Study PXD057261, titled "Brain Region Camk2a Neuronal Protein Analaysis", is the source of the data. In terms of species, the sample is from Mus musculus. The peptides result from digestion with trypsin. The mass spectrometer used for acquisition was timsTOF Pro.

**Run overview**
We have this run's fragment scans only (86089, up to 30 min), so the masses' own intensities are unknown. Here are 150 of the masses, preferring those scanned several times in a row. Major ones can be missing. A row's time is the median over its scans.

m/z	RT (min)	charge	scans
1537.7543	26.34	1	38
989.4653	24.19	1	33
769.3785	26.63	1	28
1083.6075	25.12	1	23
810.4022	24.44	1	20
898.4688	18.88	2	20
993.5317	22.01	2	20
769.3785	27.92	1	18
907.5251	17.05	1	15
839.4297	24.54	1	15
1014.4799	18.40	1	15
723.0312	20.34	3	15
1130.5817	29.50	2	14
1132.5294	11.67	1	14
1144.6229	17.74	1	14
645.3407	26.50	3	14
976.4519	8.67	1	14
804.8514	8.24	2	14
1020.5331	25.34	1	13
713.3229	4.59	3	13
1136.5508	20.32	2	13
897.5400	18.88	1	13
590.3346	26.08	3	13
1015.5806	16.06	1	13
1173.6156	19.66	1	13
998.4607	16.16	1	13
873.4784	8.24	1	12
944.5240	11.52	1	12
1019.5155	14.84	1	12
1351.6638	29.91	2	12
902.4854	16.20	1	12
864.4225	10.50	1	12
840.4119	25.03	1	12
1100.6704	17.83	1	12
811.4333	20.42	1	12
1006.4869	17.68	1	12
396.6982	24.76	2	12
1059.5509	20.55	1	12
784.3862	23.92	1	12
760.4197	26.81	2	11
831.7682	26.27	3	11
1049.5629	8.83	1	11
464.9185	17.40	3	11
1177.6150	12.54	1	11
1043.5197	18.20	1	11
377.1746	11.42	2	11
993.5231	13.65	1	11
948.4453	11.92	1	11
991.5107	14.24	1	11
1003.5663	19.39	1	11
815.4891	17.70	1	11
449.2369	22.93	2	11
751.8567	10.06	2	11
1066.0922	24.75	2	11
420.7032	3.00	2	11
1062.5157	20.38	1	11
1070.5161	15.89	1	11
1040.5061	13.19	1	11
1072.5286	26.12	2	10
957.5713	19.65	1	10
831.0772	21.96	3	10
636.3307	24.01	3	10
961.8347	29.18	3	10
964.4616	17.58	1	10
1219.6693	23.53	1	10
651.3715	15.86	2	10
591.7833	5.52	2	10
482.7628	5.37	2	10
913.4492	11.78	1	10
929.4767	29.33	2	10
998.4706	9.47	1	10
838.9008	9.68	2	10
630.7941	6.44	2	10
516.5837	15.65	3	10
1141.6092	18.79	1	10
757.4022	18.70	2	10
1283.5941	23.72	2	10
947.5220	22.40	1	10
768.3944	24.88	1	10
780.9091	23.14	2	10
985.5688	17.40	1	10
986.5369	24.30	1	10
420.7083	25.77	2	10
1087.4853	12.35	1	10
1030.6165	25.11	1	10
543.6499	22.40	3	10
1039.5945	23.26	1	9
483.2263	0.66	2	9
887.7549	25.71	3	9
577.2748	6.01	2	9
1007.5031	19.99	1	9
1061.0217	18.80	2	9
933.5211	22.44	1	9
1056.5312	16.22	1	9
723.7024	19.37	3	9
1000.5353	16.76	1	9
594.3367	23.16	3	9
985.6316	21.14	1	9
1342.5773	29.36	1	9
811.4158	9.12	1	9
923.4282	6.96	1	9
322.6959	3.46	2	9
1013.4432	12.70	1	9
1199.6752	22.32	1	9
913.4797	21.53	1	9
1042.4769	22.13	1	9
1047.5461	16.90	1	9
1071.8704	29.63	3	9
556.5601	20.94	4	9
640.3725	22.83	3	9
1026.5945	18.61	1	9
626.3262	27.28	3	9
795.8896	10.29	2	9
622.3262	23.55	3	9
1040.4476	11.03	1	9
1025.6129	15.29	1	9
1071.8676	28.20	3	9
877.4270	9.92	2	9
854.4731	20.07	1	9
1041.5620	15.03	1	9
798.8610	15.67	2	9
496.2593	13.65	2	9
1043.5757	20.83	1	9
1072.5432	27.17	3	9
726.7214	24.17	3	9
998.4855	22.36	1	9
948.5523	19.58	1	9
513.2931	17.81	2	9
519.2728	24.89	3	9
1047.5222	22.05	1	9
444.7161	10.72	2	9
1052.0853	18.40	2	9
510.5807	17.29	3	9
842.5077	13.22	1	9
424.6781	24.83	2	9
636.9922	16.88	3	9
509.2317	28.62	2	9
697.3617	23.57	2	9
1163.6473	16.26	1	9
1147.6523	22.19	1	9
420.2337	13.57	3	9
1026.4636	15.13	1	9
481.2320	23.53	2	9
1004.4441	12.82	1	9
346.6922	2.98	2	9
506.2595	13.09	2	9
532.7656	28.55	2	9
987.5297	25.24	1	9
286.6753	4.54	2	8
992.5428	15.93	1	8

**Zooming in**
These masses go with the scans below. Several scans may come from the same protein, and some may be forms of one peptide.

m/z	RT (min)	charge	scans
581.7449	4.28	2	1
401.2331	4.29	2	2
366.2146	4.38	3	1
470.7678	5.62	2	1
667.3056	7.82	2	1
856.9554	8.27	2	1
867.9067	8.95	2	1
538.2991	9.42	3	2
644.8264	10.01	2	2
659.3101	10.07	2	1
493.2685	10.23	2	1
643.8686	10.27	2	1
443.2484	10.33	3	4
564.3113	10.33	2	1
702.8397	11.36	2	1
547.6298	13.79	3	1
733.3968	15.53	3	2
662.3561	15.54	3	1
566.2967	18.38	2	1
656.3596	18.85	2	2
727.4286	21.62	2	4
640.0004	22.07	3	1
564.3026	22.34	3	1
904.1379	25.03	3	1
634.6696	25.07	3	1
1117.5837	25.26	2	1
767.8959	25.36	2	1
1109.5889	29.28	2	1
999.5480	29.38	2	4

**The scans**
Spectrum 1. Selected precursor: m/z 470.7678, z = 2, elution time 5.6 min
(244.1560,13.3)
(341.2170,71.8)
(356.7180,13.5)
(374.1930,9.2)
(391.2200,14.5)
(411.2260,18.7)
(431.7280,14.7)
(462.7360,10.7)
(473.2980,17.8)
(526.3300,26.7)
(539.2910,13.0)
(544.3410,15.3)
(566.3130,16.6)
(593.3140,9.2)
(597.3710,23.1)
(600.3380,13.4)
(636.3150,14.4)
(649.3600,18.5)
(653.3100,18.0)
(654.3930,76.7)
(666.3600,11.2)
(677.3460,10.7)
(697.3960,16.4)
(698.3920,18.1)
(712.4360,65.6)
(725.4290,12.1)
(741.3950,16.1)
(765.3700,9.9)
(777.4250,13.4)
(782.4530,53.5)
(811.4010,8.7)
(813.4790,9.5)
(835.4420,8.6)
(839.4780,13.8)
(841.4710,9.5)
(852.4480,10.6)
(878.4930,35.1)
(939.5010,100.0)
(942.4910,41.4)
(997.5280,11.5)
Ions assigned: 341.2170: y3, 526.3300: y5, 597.3710: y6, 654.3930: y7, 725.4290: y8, 782.4530: y9, 839.4780: y10
Assignment: TGGAGAGKPPK - almost certain
From: Isoform 12 of Potassium voltage-gated channel subfamily KQT member 2 (Kcnq2, Q9Z351-12) (or a close relative)

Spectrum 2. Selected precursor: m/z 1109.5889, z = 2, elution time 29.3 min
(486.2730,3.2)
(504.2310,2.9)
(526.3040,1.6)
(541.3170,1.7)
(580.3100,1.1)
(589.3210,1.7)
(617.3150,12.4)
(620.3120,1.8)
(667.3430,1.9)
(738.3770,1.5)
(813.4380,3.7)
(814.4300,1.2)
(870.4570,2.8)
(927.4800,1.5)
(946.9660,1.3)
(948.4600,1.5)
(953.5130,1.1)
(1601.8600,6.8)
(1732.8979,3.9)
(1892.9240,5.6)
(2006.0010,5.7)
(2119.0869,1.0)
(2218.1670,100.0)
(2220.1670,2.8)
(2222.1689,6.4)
Ions assigned: 580.3100: y5, 667.3430: y6, 738.3770: y7, 1601.8600: y16, 1732.8979: y17, 1892.9240: y18, 946.9660: y18++, 2006.0010: y19, 2119.0869: y20, 486.2730: b4, 617.3150: b5, 813.4380: b7, 870.4570: b8, 927.4800: b9, 589.3210: a5, 2218.1670: prec
Assignment: VLIC(cam)MPVGGPELTLASYAAQK - almost certain
From: Phosphatase and actin regulator 1 (Phactr1, Q2M3X8)

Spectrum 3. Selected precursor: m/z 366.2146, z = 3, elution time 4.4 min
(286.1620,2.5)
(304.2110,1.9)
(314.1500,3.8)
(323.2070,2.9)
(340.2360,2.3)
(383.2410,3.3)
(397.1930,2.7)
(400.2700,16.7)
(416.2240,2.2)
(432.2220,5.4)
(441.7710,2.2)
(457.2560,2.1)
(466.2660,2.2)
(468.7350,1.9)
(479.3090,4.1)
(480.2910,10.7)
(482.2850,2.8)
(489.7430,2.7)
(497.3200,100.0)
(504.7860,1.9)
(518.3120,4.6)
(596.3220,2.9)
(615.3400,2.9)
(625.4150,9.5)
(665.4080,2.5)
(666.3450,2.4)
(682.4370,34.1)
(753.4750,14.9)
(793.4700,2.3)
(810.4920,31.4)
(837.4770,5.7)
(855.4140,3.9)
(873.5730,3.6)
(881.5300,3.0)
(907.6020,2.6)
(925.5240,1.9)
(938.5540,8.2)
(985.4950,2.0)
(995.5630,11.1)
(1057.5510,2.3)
Relative to scan 1, this peptide measures about 156.10 Da heavier. Moved by the same mass: scan 1's y3 to 497.3200 (y4 here), y5 to 682.4370 (y6 here), y6 to 753.4750 (y7 here), y7 to 810.4920 (y8 here), y8 to 881.5300 (y9 here).
Ions assigned: 400.2700: y3, 497.3200: y4, 625.4150: y5, 682.4370: y6, 753.4750: y7, 810.4920: y8, 881.5300: y9, 938.5540: y10, 383.2410: y3-NH3, 479.3090: y4-H2O, 480.2910: y4-NH3, 665.4080: y6-NH3, 793.4700: y8-NH3, 323.2070: int KPP
Assignment: TGGAGAGKPPKR - almost certain
From: Isoform 12 of Potassium voltage-gated channel subfamily KQT member 2 (Kcnq2, Q9Z351-12) (or a close relative)

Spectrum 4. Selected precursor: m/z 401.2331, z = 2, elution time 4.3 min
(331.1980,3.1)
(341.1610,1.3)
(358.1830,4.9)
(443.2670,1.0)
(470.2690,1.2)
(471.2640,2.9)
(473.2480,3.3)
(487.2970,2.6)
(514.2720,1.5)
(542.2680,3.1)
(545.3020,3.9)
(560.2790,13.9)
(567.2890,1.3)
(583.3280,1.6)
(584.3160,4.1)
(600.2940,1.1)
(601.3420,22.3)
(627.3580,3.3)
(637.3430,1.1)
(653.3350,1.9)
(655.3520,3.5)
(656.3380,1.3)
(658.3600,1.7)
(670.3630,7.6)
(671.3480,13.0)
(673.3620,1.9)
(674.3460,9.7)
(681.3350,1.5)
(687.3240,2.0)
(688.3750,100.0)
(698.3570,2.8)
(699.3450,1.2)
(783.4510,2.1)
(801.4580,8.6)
Ions assigned: 331.1980: y3, 487.2970: y4, 601.3420: y5, 688.3750: y6, 471.2640: b4, 655.3520: b6, 470.2690: y4-NH3, 583.3280: y5-H2O, 584.3160: y5-NH3, 670.3630: y6-H2O, 671.3480: y6-NH3, 637.3430: b6-H2O, 627.3580: a6, 801.4580: prec, 358.1830: int SNR
Assignment: LSNRPSK - almost certain
From: Phosphatase and actin regulator 1 (Phactr1, Q2M3X8)

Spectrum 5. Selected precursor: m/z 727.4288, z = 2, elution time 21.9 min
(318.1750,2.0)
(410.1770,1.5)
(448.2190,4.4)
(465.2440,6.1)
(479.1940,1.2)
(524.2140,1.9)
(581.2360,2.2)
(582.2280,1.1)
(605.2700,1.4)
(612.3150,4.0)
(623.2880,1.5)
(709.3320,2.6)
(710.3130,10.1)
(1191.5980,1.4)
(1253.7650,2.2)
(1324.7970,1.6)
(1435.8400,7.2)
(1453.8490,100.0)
Ions assigned: 1253.7650: y11, 1324.7970: y12, 1453.8490: prec
Assignment: EAAQALLLAELRR - about even
From: WD repeat-containing protein 7 (Wdr7, Q920I9), if the peptide is right

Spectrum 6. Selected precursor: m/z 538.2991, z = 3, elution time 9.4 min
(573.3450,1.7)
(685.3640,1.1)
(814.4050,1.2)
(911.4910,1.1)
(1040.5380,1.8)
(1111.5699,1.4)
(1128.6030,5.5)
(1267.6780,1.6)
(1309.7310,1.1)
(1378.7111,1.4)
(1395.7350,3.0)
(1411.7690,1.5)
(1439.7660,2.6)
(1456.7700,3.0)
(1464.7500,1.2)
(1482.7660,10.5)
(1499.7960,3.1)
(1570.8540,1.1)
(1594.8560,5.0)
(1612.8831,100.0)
Ions assigned: 573.3450: y4, 1128.6030: y9, 1499.7960: y12, 911.4910: b8, 1040.5380: b9, 1309.7310: b11, 685.3640: y5-NH3, 814.4050: y6-NH3, 1111.5699: y9-NH3, 1267.6780: y10-NH3, 1395.7350: y11-NH3, 1482.7660: y12-NH3, 1612.8831: prec
Assignment: LSQRPTVEELRER - highly likely
From: Phosphatase and actin regulator 1 (Phactr1, Q2M3X8)

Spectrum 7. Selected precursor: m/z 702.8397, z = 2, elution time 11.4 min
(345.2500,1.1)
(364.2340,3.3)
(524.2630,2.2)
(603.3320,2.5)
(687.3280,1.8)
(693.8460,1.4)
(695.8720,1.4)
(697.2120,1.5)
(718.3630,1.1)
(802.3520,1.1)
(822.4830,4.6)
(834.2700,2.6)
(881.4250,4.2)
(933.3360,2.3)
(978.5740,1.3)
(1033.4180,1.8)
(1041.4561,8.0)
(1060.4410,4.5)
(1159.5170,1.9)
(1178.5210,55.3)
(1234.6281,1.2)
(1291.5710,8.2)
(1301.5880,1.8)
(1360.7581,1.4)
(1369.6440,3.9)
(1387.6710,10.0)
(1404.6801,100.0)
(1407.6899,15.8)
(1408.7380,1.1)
Ions assigned: 345.2500: y3, 603.3320: y5, 718.3630: y6, 881.4250: y7, 1041.4561: y8, 1178.5210: y9, 364.2340: b3, 524.2630: b4, 687.3280: b5, 802.3520: b6, 1060.4410: b8, 1159.5170: b9, 693.8460: prec-H2O++, 1404.6801: prec
Assignment: LIHC(cam)YDEEVVK - highly likely
From: C-Jun-amino-terminal kinase-interacting protein 3 (Mapk8ip3, Q9ESN9)

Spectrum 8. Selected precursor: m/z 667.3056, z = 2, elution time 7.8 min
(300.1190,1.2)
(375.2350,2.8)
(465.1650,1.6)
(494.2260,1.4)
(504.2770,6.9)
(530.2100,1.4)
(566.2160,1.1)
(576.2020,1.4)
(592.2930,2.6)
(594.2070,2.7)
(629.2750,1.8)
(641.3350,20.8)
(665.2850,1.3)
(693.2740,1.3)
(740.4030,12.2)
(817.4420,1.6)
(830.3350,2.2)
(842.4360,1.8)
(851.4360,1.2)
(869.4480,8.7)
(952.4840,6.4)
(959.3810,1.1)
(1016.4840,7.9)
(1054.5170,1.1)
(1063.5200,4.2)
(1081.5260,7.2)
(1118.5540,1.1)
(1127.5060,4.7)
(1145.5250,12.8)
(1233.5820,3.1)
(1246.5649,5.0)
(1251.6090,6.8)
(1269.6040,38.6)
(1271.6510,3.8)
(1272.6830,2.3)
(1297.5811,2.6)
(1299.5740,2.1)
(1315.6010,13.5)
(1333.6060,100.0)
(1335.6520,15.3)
Ions assigned: 375.2350: y3, 504.2770: y4, 641.3350: y5, 740.4030: y6, 869.4480: y7, 1016.4840: y8, 1145.5250: y9, 1246.5649: y10, 465.1650: b4, 594.2070: b5, 693.2740: b6, 830.3350: b7, 959.3810: b8, 851.4360: y7-H2O, 952.4840: y8-CH4SO, 1081.5260: y9-CH4SO, 1127.5060: y9-H2O, 300.1190: b3-H2O, 530.2100: b5-CH4SO, 576.2020: b5-H2O, 629.2750: b6-CH4SO, 566.2160: a5, 665.2850: a6, 1333.6060: prec
Assignment: STEM(ox)EVHELSR - almost certain
From: Phosphatase and actin regulator 1 (Phactr1, Q2M3X8)

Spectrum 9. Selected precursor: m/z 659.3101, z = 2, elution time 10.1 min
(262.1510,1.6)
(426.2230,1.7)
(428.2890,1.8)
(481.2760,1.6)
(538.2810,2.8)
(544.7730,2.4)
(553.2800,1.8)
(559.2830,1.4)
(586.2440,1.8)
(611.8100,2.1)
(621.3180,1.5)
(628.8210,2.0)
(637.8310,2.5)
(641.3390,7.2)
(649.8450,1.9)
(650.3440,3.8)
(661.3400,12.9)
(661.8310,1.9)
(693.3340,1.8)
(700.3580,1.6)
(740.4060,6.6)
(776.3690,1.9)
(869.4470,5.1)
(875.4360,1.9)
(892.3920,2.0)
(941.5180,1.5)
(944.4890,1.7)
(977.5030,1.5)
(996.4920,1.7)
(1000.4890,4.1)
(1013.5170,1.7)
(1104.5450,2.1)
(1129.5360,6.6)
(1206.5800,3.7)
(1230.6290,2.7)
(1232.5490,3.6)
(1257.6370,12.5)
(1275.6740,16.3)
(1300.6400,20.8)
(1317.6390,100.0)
Against scan 8, this peptide measures about 15.99 Da lighter. Recurring here: scan 8's y5, y6 and y7. Moved by the same mass: that scan's y8 to 1000.4890, y9 to 1129.5360.
Ions assigned: 262.1510: y2, 641.3390: y5, 740.4060: y6, 869.4470: y7, 1000.4890: y8, 1129.5360: y9, 426.2230: y7-H2O++
Assignment: STEMEVHELSR - highly likely
From: Phosphatase and actin regulator 1 (Phactr1, Q2M3X8)

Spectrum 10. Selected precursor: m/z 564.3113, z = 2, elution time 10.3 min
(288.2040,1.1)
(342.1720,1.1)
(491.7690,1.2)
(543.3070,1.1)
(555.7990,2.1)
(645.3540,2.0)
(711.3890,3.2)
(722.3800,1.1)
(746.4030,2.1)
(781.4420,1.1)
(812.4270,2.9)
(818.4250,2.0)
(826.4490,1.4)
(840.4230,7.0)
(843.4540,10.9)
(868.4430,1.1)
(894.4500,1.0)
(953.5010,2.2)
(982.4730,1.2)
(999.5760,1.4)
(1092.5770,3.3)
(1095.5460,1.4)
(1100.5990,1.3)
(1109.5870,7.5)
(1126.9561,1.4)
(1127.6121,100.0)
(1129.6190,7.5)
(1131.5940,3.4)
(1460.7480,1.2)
Ions assigned: 288.2040: y2, 645.3540: y5, 746.4030: y6, 843.4540: y7, 999.5760: y8, 711.3890: b6, 840.4230: b7, 953.5010: b8, 491.7690: y8-NH3++, 812.4270: a7, 555.7990: prec-NH3++, 1127.6121: prec
Assignment: QRPTVEELR - almost certain
From: Phosphatase and actin regulator 1 (Phactr1, Q2M3X8)

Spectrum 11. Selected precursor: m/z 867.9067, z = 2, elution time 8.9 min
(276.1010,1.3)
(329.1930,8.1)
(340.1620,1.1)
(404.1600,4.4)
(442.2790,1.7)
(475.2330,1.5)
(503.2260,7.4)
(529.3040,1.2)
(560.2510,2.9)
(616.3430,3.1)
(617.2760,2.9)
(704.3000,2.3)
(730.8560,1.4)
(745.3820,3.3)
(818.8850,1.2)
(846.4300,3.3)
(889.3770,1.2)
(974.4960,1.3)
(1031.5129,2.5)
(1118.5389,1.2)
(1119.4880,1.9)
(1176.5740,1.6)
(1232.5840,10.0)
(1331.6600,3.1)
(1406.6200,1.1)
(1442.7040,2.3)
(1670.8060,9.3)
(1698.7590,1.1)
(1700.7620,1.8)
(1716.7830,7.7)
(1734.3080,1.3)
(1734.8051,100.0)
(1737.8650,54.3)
Ions assigned: 329.1930: y3, 442.2790: y4, 529.3040: y5, 616.3430: y6, 745.3820: y7, 846.4300: y8, 974.4960: y9, 1031.5129: y10, 1118.5389: y11, 1232.5840: y13, 1331.6600: y14, 276.1010: b2, 404.1600: b3, 503.2260: b4, 560.2510: b5, 617.2760: b6, 704.3000: b7, 889.3770: b9, 1119.4880: b11, 1406.6200: b14, 1442.7040: y15-NH3, 340.1620: b3-CH4SO, 475.2330: a4, 1734.8051: prec
Assignment: M(ox)QQVGGSGQTESSLPGR - almost certain
From: C-Jun-amino-terminal kinase-interacting protein 3 (Mapk8ip3, Q9ESN9)

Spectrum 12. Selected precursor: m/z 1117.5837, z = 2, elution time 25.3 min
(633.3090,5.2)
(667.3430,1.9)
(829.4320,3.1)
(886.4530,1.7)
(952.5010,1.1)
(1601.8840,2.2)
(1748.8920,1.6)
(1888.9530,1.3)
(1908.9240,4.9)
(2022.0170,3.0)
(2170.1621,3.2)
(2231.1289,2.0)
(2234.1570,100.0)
Compared with scan 2, this peptide measures about 15.99 Da heavier. Shared peaks include that scan's y6. Shifted by that mass: scan 2's b5 to 633.3090, b7 to 829.4320, b8 to 886.4530, y17 to 1748.8920, y18 to 1908.9240.
Ions assigned: 667.3430: y6, 952.5010: y9, 1748.8920: y17, 1908.9240: y18, 2022.0170: y19, 633.3090: b5, 829.4320: b7, 886.4530: b8, 1888.9530: b18, 2234.1570: prec
Assignment: VLIC(cam)M(ox)PVGGPELTLASYAAQK - highly likely
From: Phosphatase and actin regulator 1 (Phactr1, Q2M3X8)

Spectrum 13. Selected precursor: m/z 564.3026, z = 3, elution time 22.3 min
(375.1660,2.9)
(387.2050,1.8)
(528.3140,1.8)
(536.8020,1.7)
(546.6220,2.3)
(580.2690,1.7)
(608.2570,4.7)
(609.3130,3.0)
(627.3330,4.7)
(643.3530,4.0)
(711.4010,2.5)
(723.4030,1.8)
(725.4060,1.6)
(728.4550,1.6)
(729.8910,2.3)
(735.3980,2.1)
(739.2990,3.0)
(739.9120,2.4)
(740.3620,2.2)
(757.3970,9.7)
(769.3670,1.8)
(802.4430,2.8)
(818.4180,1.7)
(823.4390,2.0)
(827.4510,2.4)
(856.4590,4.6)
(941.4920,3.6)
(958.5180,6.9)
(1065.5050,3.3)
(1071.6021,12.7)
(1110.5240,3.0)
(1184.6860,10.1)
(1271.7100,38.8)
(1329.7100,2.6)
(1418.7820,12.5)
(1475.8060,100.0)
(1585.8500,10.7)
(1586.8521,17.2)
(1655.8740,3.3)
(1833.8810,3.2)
Ions assigned: 958.5180: y9, 1071.6021: y10, 1184.6860: y11, 1271.7100: y12, 1418.7820: y13, 1475.8060: y14, 802.4430: y15++, 627.3330: y6-NH3, 827.4510: y8-NH3, 941.4920: y9-NH3, 729.8910: y14-NH3++, 1585.8500: y15-H2O, 1586.8521: y15-NH3
Assignment: SQGFSLLNSLAGANRR - highly likely
From: Alpha- and gamma-adaptin-binding protein p34 (Aagab, Q8R2R3)

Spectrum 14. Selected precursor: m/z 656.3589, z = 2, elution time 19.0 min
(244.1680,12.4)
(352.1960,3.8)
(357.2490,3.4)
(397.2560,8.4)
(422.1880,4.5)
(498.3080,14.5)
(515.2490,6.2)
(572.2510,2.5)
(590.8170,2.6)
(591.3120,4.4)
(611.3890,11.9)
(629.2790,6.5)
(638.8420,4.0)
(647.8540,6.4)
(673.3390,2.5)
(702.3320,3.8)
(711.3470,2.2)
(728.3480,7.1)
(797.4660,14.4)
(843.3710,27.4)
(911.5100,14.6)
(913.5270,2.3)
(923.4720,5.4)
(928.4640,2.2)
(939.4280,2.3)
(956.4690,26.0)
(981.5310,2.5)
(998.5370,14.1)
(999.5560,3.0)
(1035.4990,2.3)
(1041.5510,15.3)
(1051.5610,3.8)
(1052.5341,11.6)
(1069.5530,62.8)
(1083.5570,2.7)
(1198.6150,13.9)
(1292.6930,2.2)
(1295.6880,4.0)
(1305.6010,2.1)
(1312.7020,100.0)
Ions assigned: 397.2560: y3, 498.3080: y4, 611.3890: y5, 797.4660: y6, 911.5100: y7, 998.5370: y8, 1198.6150: y10, 515.2490: b5, 1052.5341: b9, 981.5310: y8-NH3, 1051.5610: y9-H2O, 590.8170: y10-H2O++, 591.3120: y10-NH3++, 1035.4990: b9-NH3, 647.8540: prec-NH3++, 352.1960: int LTH
Assignment: LEASNWLTHIK - almost certain
From: Myotubularin-related protein 9 (Mtmr9, Q9Z2D0)
Likely also present: GRDWNVDLIPK (2+, m/z 656.86): 244.1680: y2, 357.2490: y3, 629.2790: b5, 728.3480: b6, 843.3710: b7

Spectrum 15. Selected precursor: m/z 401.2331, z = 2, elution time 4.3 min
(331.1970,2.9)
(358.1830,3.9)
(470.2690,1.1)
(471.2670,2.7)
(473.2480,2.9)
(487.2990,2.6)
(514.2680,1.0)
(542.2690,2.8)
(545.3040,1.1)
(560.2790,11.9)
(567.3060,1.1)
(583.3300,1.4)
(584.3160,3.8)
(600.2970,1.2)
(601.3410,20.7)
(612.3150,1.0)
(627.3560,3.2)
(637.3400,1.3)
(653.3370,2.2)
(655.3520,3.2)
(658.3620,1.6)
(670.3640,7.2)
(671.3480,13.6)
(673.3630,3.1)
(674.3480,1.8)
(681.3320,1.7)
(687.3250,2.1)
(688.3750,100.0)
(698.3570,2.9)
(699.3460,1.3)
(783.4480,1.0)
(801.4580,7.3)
Same precursor as scan 4 and at about the same time. Shared peaks include scan 4's b4, b6, y3, y4, y5 and y6.
Ions assigned: 331.1970: y3, 487.2990: y4, 601.3410: y5, 688.3750: y6, 471.2670: b4, 655.3520: b6, 470.2690: y4-NH3, 583.3300: y5-H2O, 584.3160: y5-NH3, 670.3640: y6-H2O, 671.3480: y6-NH3, 637.3400: b6-H2O, 627.3560: a6, 801.4580: prec, 358.1830: int SNR
Assignment: LSNRPSK - almost certain
From: Phosphatase and actin regulator 1 (Phactr1, Q2M3X8)

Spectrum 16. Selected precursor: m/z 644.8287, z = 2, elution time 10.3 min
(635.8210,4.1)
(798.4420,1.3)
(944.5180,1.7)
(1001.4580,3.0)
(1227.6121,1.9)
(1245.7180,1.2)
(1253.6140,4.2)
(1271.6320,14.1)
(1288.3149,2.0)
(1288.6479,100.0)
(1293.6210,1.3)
Ions assigned: 944.5180: y7, 1001.4580: b8, 798.4420: y6-NH3, 635.8210: prec-H2O++, 1288.6479: prec
Assignment: QTDEERLELR - about even
From: Phosphatase and actin regulator 1 (Phactr1, Q2M3X8), if the peptide is right

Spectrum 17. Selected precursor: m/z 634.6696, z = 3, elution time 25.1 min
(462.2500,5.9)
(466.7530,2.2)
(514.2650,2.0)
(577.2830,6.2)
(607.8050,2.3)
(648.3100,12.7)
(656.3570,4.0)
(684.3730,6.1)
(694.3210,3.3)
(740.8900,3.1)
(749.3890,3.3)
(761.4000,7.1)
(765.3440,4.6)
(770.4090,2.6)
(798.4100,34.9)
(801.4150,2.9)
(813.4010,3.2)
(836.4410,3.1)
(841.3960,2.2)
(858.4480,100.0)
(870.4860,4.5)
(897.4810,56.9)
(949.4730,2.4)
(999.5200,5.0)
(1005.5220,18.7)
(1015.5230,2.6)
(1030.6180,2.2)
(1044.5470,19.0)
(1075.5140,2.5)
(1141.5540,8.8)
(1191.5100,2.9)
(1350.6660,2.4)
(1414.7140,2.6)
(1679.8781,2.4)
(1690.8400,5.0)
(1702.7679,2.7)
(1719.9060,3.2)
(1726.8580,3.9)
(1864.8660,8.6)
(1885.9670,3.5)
Ions assigned: 462.2500: y4, 577.2830: y5, 648.3100: y6, 761.4000: y7, 858.4480: y8, 1005.5220: y9, 684.3730: b6, 798.4100: b7, 897.4810: b8, 1044.5470: b9, 749.3890: b14++, 514.2650: b9-NH3++
Assignment: ERPTSLNVFPLADGMVR - almost certain
From: C-Jun-amino-terminal kinase-interacting protein 3 (Mapk8ip3, Q9ESN9)

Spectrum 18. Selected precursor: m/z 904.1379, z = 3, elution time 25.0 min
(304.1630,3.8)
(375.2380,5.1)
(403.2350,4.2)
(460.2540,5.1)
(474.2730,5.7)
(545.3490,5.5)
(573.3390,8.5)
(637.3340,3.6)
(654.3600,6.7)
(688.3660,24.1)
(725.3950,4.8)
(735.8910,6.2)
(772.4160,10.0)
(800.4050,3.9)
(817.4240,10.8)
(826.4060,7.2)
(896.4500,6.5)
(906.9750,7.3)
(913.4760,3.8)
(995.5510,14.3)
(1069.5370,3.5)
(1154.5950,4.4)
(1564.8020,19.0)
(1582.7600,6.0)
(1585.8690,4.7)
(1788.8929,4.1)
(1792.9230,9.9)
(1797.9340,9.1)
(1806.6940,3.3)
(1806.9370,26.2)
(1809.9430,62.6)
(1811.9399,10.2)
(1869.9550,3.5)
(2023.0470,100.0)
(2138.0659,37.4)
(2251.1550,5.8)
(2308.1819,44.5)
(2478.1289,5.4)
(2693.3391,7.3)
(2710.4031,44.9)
Ions assigned: 772.4160: y8, 1585.8690: y16, 1797.9340: y18, 2023.0470: y21, 2138.0659: y22, 1069.5370: y22++, 2251.1550: y23, 2308.1819: y24, 1154.5950: y24++, 304.1630: b3, 403.2350: b4, 460.2540: b5, 573.3390: b6, 688.3660: b7, 913.4760: b10, 375.2380: a4, 2710.4031: prec
Assignment: VGFVGLDPGAPDSTRDGALLIAGSEAPK - highly likely
From: Isoform 12 of Potassium voltage-gated channel subfamily KQT member 2 (Kcnq2, Q9Z351-12) (or a close relative)

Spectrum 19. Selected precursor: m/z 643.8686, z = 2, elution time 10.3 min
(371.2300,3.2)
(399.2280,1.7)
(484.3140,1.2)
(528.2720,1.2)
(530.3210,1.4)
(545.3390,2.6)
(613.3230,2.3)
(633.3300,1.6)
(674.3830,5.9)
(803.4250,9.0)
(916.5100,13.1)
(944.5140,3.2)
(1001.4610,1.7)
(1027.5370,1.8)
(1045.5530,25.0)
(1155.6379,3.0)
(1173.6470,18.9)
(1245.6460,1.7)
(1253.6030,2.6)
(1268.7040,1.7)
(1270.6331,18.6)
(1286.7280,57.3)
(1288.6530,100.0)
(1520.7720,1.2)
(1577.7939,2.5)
Ions assigned: 545.3390: y4, 674.3830: y5, 803.4250: y6, 916.5100: y7, 1045.5530: y8, 1173.6470: y9, 371.2300: b3, 484.3140: b4, 1027.5370: y8-H2O, 1155.6379: y9-H2O, 1286.7280: prec
Assignment: IKELEEELKR - almost certain
From: C-Jun-amino-terminal kinase-interacting protein 3 (Mapk8ip3, Q9ESN9)

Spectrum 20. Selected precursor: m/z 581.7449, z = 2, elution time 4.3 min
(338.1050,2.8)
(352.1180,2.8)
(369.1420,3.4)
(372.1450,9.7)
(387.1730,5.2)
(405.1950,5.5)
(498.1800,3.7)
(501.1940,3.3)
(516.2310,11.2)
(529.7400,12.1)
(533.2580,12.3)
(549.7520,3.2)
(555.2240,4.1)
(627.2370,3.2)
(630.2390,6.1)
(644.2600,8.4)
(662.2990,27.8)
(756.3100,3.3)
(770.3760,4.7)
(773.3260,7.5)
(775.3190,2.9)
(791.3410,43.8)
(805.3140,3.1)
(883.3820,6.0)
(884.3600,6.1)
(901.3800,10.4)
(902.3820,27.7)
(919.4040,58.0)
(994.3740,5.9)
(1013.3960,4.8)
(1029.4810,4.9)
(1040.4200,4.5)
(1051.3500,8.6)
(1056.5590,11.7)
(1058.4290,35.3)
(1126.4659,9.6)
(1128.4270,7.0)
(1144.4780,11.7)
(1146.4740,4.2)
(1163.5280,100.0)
Ions assigned: 405.1950: y3, 533.2580: y4, 662.2990: y5, 791.3410: y6, 919.4040: y7, 372.1450: b3, 501.1940: b4, 630.2390: b5, 516.2310: y4-NH3, 773.3260: y6-H2O, 387.1730: y6-H2O++, 901.3800: y7-H2O, 902.3820: y7-NH3
Assignment: NEQEEQEEK - almost certain
From: Phosphatase and actin regulator 1 (Phactr1, Q2M3X8)

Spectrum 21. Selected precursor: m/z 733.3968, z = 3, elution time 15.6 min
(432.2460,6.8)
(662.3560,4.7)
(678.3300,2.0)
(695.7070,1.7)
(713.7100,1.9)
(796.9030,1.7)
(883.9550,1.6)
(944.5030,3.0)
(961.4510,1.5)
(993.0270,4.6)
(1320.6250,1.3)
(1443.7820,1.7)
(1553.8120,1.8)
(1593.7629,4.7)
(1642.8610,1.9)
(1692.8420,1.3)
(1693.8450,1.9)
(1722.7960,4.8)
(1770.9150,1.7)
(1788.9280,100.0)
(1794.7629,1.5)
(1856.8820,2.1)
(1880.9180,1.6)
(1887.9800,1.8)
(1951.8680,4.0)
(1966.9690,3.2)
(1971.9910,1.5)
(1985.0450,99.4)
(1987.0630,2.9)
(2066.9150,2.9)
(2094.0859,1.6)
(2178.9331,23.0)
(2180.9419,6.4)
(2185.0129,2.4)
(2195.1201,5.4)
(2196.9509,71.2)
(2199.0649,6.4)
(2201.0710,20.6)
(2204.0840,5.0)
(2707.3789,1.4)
Ions assigned: 432.2460: y4, 796.9030: y13++, 1788.9280: y15, 1887.9800: y16, 944.5030: y16++, 1985.0450: y17, 993.0270: y17++, 662.3560: y17+++, 883.9550: b15++, 1770.9150: y15-H2O
Assignment: NVPVPVYC(cam)RPLVEKDPSTK - highly likely
From: C-Jun-amino-terminal kinase-interacting protein 3 (Mapk8ip3, Q9ESN9)

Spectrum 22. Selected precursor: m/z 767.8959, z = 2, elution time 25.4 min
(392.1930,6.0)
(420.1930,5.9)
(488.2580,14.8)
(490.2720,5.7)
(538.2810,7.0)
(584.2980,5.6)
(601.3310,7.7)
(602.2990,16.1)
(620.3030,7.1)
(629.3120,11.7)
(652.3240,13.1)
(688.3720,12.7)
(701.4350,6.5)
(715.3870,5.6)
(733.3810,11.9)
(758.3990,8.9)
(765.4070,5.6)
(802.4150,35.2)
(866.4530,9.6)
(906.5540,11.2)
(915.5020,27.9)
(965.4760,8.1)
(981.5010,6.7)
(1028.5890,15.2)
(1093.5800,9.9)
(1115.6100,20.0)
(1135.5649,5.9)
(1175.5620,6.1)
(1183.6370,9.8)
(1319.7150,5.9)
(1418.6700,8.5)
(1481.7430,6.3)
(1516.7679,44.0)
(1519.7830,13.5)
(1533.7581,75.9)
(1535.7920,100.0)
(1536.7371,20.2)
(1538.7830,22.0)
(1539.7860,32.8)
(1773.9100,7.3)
Relative to scan 13, the neutral mass is about 156.11 Da lighter. Moved by the same mass: scan 13's y9 to 802.4150 (y8 here), y10 to 915.5020 (y9 here), y11 to 1028.5890 (y10 here), y12 to 1115.6100 (y11 here), y14 to 1319.7150 (y13 here).
Ions assigned: 488.2580: y5, 601.3310: y6, 688.3720: y7, 802.4150: y8, 915.5020: y9, 1028.5890: y10, 1115.6100: y11, 1319.7150: y13, 420.1930: b4, 620.3030: b6, 733.3810: b7, 602.2990: b6-H2O, 715.3870: b7-H2O, 392.1930: a4
Assignment: SQGFSLLNSLAGANR - highly likely
From: Alpha- and gamma-adaptin-binding protein p34 (Aagab, Q8R2R3)
Likely also present: AAAQVLNTLWQYR (2+, m/z 767.41): 652.3240: y4, 765.4070: y5, 866.4530: y6, 1093.5800: y8

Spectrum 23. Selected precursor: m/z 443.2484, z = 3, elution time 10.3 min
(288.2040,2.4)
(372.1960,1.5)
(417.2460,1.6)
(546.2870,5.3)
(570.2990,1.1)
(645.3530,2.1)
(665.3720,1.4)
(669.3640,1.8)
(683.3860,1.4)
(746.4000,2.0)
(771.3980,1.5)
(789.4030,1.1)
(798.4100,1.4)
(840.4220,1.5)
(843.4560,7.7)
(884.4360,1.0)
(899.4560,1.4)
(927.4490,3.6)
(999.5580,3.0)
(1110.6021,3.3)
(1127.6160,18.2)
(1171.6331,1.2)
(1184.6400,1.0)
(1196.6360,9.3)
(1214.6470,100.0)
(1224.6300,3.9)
Compared with scan 10, the neutral mass is about 200.12 Da heavier. The peaks in common include that scan's y2, y5, y6, y7 and y8.
Ions assigned: 288.2040: y2, 417.2460: y3, 546.2870: y4, 645.3530: y5, 746.4000: y6, 843.4560: y7, 999.5580: y8, 1127.6160: y9, 1214.6470: y10, 683.3860: b6, 1196.6360: y10-H2O, 665.3720: b6-H2O, 372.1960: int SQR
Assignment: LSQRPTVEELR - almost certain
From: Phosphatase and actin regulator 1 (Phactr1, Q2M3X8)

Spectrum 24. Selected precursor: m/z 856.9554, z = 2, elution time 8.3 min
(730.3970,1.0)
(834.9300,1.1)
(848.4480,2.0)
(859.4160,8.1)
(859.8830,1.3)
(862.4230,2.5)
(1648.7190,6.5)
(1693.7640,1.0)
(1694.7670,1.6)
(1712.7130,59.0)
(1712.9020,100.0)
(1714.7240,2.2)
Ions assigned: 848.4480: prec-NH3++, 1712.9020: prec
Assignment: RLSQRPTAEELEQR - about even
From: Phosphatase and actin regulator 1 (Phactr1, Q2M3X8) (or a close relative), if the peptide is right

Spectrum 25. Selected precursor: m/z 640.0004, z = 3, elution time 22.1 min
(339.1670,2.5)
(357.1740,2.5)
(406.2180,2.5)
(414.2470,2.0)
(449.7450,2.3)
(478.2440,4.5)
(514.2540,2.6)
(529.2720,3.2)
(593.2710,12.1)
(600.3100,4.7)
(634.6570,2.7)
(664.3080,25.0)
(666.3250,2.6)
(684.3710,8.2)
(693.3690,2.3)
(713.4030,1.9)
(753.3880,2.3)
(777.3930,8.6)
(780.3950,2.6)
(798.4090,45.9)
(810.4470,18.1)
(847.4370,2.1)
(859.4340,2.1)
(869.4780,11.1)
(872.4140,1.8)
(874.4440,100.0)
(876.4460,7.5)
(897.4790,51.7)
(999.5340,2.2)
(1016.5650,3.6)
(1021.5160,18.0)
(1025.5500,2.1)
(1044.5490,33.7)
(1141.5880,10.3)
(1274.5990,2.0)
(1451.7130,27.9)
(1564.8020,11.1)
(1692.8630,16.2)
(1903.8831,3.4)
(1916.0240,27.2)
Relative to scan 17, the neutral mass is about 15.99 Da heavier. Shared peaks include that scan's b6, b7, b8 and b9. Moved by the same mass: scan 17's y4 to 478.2440, y5 to 593.2710, y6 to 664.3080, y7 to 777.3930, y8 to 874.4440.
Ions assigned: 478.2440: y4, 593.2710: y5, 664.3080: y6, 777.3930: y7, 874.4440: y8, 1021.5160: y9, 684.3710: b6, 798.4090: b7, 897.4790: b8, 1044.5490: b9, 414.2470: y4-CH4SO, 529.2720: y5-CH4SO, 600.3100: y6-CH4SO, 810.4470: y8-CH4SO, 780.3950: b7-H2O, 869.4780: a8, 357.1740: int LADG
Assignment: ERPTSLNVFPLADGM(ox)VR - almost certain
From: C-Jun-amino-terminal kinase-interacting protein 3 (Mapk8ip3, Q9ESN9)

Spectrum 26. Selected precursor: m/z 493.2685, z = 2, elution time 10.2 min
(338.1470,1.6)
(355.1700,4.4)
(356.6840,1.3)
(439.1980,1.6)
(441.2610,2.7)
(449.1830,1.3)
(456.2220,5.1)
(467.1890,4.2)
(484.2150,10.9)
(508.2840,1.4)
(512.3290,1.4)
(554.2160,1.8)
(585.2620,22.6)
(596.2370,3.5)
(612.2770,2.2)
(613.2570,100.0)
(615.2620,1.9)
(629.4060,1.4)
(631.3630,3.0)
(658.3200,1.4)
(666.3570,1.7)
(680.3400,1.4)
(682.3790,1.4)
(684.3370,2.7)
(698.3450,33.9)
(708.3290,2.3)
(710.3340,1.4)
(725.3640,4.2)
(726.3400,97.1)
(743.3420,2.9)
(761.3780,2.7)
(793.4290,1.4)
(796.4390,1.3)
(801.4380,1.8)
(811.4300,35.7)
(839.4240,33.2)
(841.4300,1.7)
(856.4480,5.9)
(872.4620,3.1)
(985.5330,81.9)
Ions assigned: 631.3630: y5, 355.1700: b3, 484.2150: b4, 613.2570: b5, 726.3400: b6, 839.4240: b7, 338.1470: b3-NH3, 467.1890: b4-NH3, 596.2370: b5-NH3, 708.3290: b6-H2O, 456.2220: a4, 585.2620: a5, 698.3450: a6, 811.4300: a7, 985.5330: prec
Assignment: (pyro)-QSREELIK - almost certain
From: Phosphatase and actin regulator 1 (Phactr1, Q2M3X8)

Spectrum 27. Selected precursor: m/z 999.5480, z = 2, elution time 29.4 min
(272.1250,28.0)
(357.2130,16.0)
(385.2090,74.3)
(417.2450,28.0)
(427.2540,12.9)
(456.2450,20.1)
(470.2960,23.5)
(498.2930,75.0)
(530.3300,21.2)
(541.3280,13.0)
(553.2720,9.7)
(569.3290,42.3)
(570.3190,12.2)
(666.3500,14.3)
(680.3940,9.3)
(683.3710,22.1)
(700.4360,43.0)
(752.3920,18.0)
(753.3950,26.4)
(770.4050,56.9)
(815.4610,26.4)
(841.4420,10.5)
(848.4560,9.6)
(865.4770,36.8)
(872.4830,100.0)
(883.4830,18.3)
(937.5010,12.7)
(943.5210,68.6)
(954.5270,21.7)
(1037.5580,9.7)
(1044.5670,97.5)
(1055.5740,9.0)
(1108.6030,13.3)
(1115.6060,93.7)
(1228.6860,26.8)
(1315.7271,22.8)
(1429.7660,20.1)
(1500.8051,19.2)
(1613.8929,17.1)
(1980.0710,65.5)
Ions assigned: 417.2450: y3, 530.3300: y4, 700.4360: y6, 815.4610: y7, 872.4830: y8, 943.5210: y9, 1044.5670: y10, 1115.6060: y11, 1228.6860: y12, 1315.7271: y13, 1429.7660: y14, 1500.8051: y15, 1613.8929: y16, 272.1250: b3, 385.2090: b4, 498.2930: b5, 569.3290: b6, 683.3710: b7, 770.4050: b8, 883.4830: b9, 954.5270: b10, 1055.5740: b11, 666.3500: b7-NH3, 752.3920: b8-H2O, 865.4770: b9-H2O, 937.5010: b10-NH3, 1037.5580: b11-H2O, 1108.6030: b12-H2O, 357.2130: a4, 470.2960: a5, 427.2540: int AELI
Assignment: AAELIANSLATAGDGLIELR - almost certain
From: Prohibitin 1 (Phb1, P67778)

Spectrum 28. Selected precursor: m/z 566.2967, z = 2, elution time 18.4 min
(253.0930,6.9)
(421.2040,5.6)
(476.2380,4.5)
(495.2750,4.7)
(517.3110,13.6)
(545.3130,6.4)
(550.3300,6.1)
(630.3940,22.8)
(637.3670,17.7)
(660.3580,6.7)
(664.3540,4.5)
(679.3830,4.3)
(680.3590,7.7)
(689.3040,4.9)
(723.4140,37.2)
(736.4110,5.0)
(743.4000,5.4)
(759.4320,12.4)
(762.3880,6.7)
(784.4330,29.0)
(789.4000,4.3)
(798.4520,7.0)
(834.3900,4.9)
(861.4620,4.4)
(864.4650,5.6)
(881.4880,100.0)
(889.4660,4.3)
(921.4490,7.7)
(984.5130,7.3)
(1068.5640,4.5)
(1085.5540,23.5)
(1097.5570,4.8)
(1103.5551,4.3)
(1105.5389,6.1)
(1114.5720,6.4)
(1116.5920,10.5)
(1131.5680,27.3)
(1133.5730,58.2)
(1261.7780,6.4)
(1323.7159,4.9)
Ions assigned: 517.3110: y4, 630.3940: y5, 759.4320: y6, 984.5130: y9, 798.4520: y7-H2O
Assignment: FD(-h2o)AGELITQR - less likely; alternatively FDAGE(-h2o)LITQR - less likely
From: Prohibitin 1 (Phb1, P67778), if the peptide is right

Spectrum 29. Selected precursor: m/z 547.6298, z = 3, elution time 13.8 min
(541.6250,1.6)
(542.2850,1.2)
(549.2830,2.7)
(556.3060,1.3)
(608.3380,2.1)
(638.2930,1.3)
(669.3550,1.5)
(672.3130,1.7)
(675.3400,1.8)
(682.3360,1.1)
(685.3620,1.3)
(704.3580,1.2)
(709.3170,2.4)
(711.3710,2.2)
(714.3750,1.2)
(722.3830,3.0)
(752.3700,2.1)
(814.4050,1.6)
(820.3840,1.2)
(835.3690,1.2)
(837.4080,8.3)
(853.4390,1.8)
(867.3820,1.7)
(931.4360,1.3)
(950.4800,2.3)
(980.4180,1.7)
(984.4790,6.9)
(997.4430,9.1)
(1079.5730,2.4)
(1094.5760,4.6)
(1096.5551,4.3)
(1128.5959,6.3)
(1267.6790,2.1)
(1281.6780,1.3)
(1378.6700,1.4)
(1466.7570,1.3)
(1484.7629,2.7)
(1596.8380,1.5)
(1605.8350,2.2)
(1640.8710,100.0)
Ions assigned: 1128.5959: y9, 711.3710: b6, 669.3550: b11++, 1466.7570: b12, 685.3620: y5-NH3, 814.4050: y6-NH3, 1267.6790: y10-NH3, 541.6250: prec-H2O+++, 1640.8710: prec
Assignment: (fo)-LSQRPTVEELRER - less likely
From: Phosphatase and actin regulator 1 (Phactr1, Q2M3X8), if the peptide is right

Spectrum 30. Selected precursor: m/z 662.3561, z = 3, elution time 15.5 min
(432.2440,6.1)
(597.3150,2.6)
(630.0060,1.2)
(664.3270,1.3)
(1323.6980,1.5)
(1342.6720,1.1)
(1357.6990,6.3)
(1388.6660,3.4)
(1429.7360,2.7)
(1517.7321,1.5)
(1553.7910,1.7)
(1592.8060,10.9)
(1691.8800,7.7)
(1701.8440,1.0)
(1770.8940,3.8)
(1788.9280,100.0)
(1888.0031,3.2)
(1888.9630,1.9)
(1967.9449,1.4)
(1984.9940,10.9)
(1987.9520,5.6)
Compared with scan 21, this peptide measures about 213.12 Da lighter. Recurring here: scan 21's y4, y15 and y16.
Ions assigned: 432.2440: y4, 1429.7360: y12, 1592.8060: y13, 1691.8800: y14, 1788.9280: y15, 1888.0031: y16, 630.0060: y16+++, 1553.7910: b13, 1770.8940: y15-H2O
Assignment: PVPVYC(cam)RPLVEKDPSTK - highly likely
From: C-Jun-amino-terminal kinase-interacting protein 3 (Mapk8ip3, Q9ESN9)

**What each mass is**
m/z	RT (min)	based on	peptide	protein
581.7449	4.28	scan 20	NEQEEQEEK	Phactr1
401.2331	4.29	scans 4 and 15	LSNRPSK	Phactr1
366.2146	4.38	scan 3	TGGAGAGKPPKR	Kcnq2 (or a close relative)
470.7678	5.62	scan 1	TGGAGAGKPPK	Kcnq2 (or a close relative)
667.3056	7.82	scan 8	STEM(ox)EVHELSR	Phactr1
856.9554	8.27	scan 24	RLSQRPTAEELEQR (uncertain)	Phactr1 (or a close relative), if the peptide is right
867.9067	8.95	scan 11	M(ox)QQVGGSGQTESSLPGR	Mapk8ip3
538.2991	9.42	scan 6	LSQRPTVEELRER	Phactr1
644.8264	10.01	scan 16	QTDEERLELR (uncertain)	Phactr1, if the peptide is right
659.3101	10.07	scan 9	STEMEVHELSR	Phactr1
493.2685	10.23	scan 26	(pyro)-QSREELIK	Phactr1
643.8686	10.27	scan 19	IKELEEELKR	Mapk8ip3
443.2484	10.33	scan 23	LSQRPTVEELR	Phactr1
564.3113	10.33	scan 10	QRPTVEELR	Phactr1
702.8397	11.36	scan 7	LIHC(cam)YDEEVVK	Mapk8ip3
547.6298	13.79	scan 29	(fo)-LSQRPTVEELRER (only a guess)	Phactr1, if the peptide is right
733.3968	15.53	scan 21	NVPVPVYC(cam)RPLVEKDPSTK	Mapk8ip3
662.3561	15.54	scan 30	PVPVYC(cam)RPLVEKDPSTK	Mapk8ip3
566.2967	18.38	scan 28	FD(-h2o)AGELITQR (only a guess)	Phb1, if the peptide is right
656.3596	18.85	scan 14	LEASNWLTHIK	Mtmr9
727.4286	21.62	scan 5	EAAQALLLAELRR (uncertain)	Wdr7, if the peptide is right
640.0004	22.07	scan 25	ERPTSLNVFPLADGM(ox)VR	Mapk8ip3
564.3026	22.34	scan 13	SQGFSLLNSLAGANRR	Aagab
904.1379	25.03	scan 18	VGFVGLDPGAPDSTRDGALLIAGSEAPK	Kcnq2 (or a close relative)
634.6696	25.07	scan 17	ERPTSLNVFPLADGMVR	Mapk8ip3
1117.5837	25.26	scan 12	VLIC(cam)M(ox)PVGGPELTLASYAAQK	Phactr1
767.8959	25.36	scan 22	SQGFSLLNSLAGANR	Aagab
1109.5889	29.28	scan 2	VLIC(cam)MPVGGPELTLASYAAQK	Phactr1
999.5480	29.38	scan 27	AAELIANSLATAGDGLIELR	Phb1

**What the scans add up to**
- Scans 1, 3 and 18: 3 peptides of Isoform 12 of Potassium voltage-gated channel subfamily KQT member 2 (Kcnq2, Q9Z351-12). These scans cover residues 22-49 and 59-70 of its 870 residues. Each could also come from a close relative.
- Scans 2, 4, 6, 8, 9, 10, 12, 15, 20, 23 and 26: 8 peptides of Phosphatase and actin regulator 1 (Phactr1, Q2M3X8). These scans cover residues 148-155, 245-265, 428-434, 485-493, 504-516 and 562-572 of its 580 residues. Scans 16, 24 and 29 may belong here too.
- Scans 7, 11, 17, 19, 21, 25 and 30: 6 peptides of C-Jun-amino-terminal kinase-interacting protein 3 (Mapk8ip3, Q9ESN9). These scans cover residues 43-53, 184-200, 204-220, 477-486 and 689-707 of its 1337 residues.
- Scans 13 and 22: 2 peptides of Alpha- and gamma-adaptin-binding protein p34 (Aagab, Q8R2R3). These scans cover residues 181-196 of its 316 residues.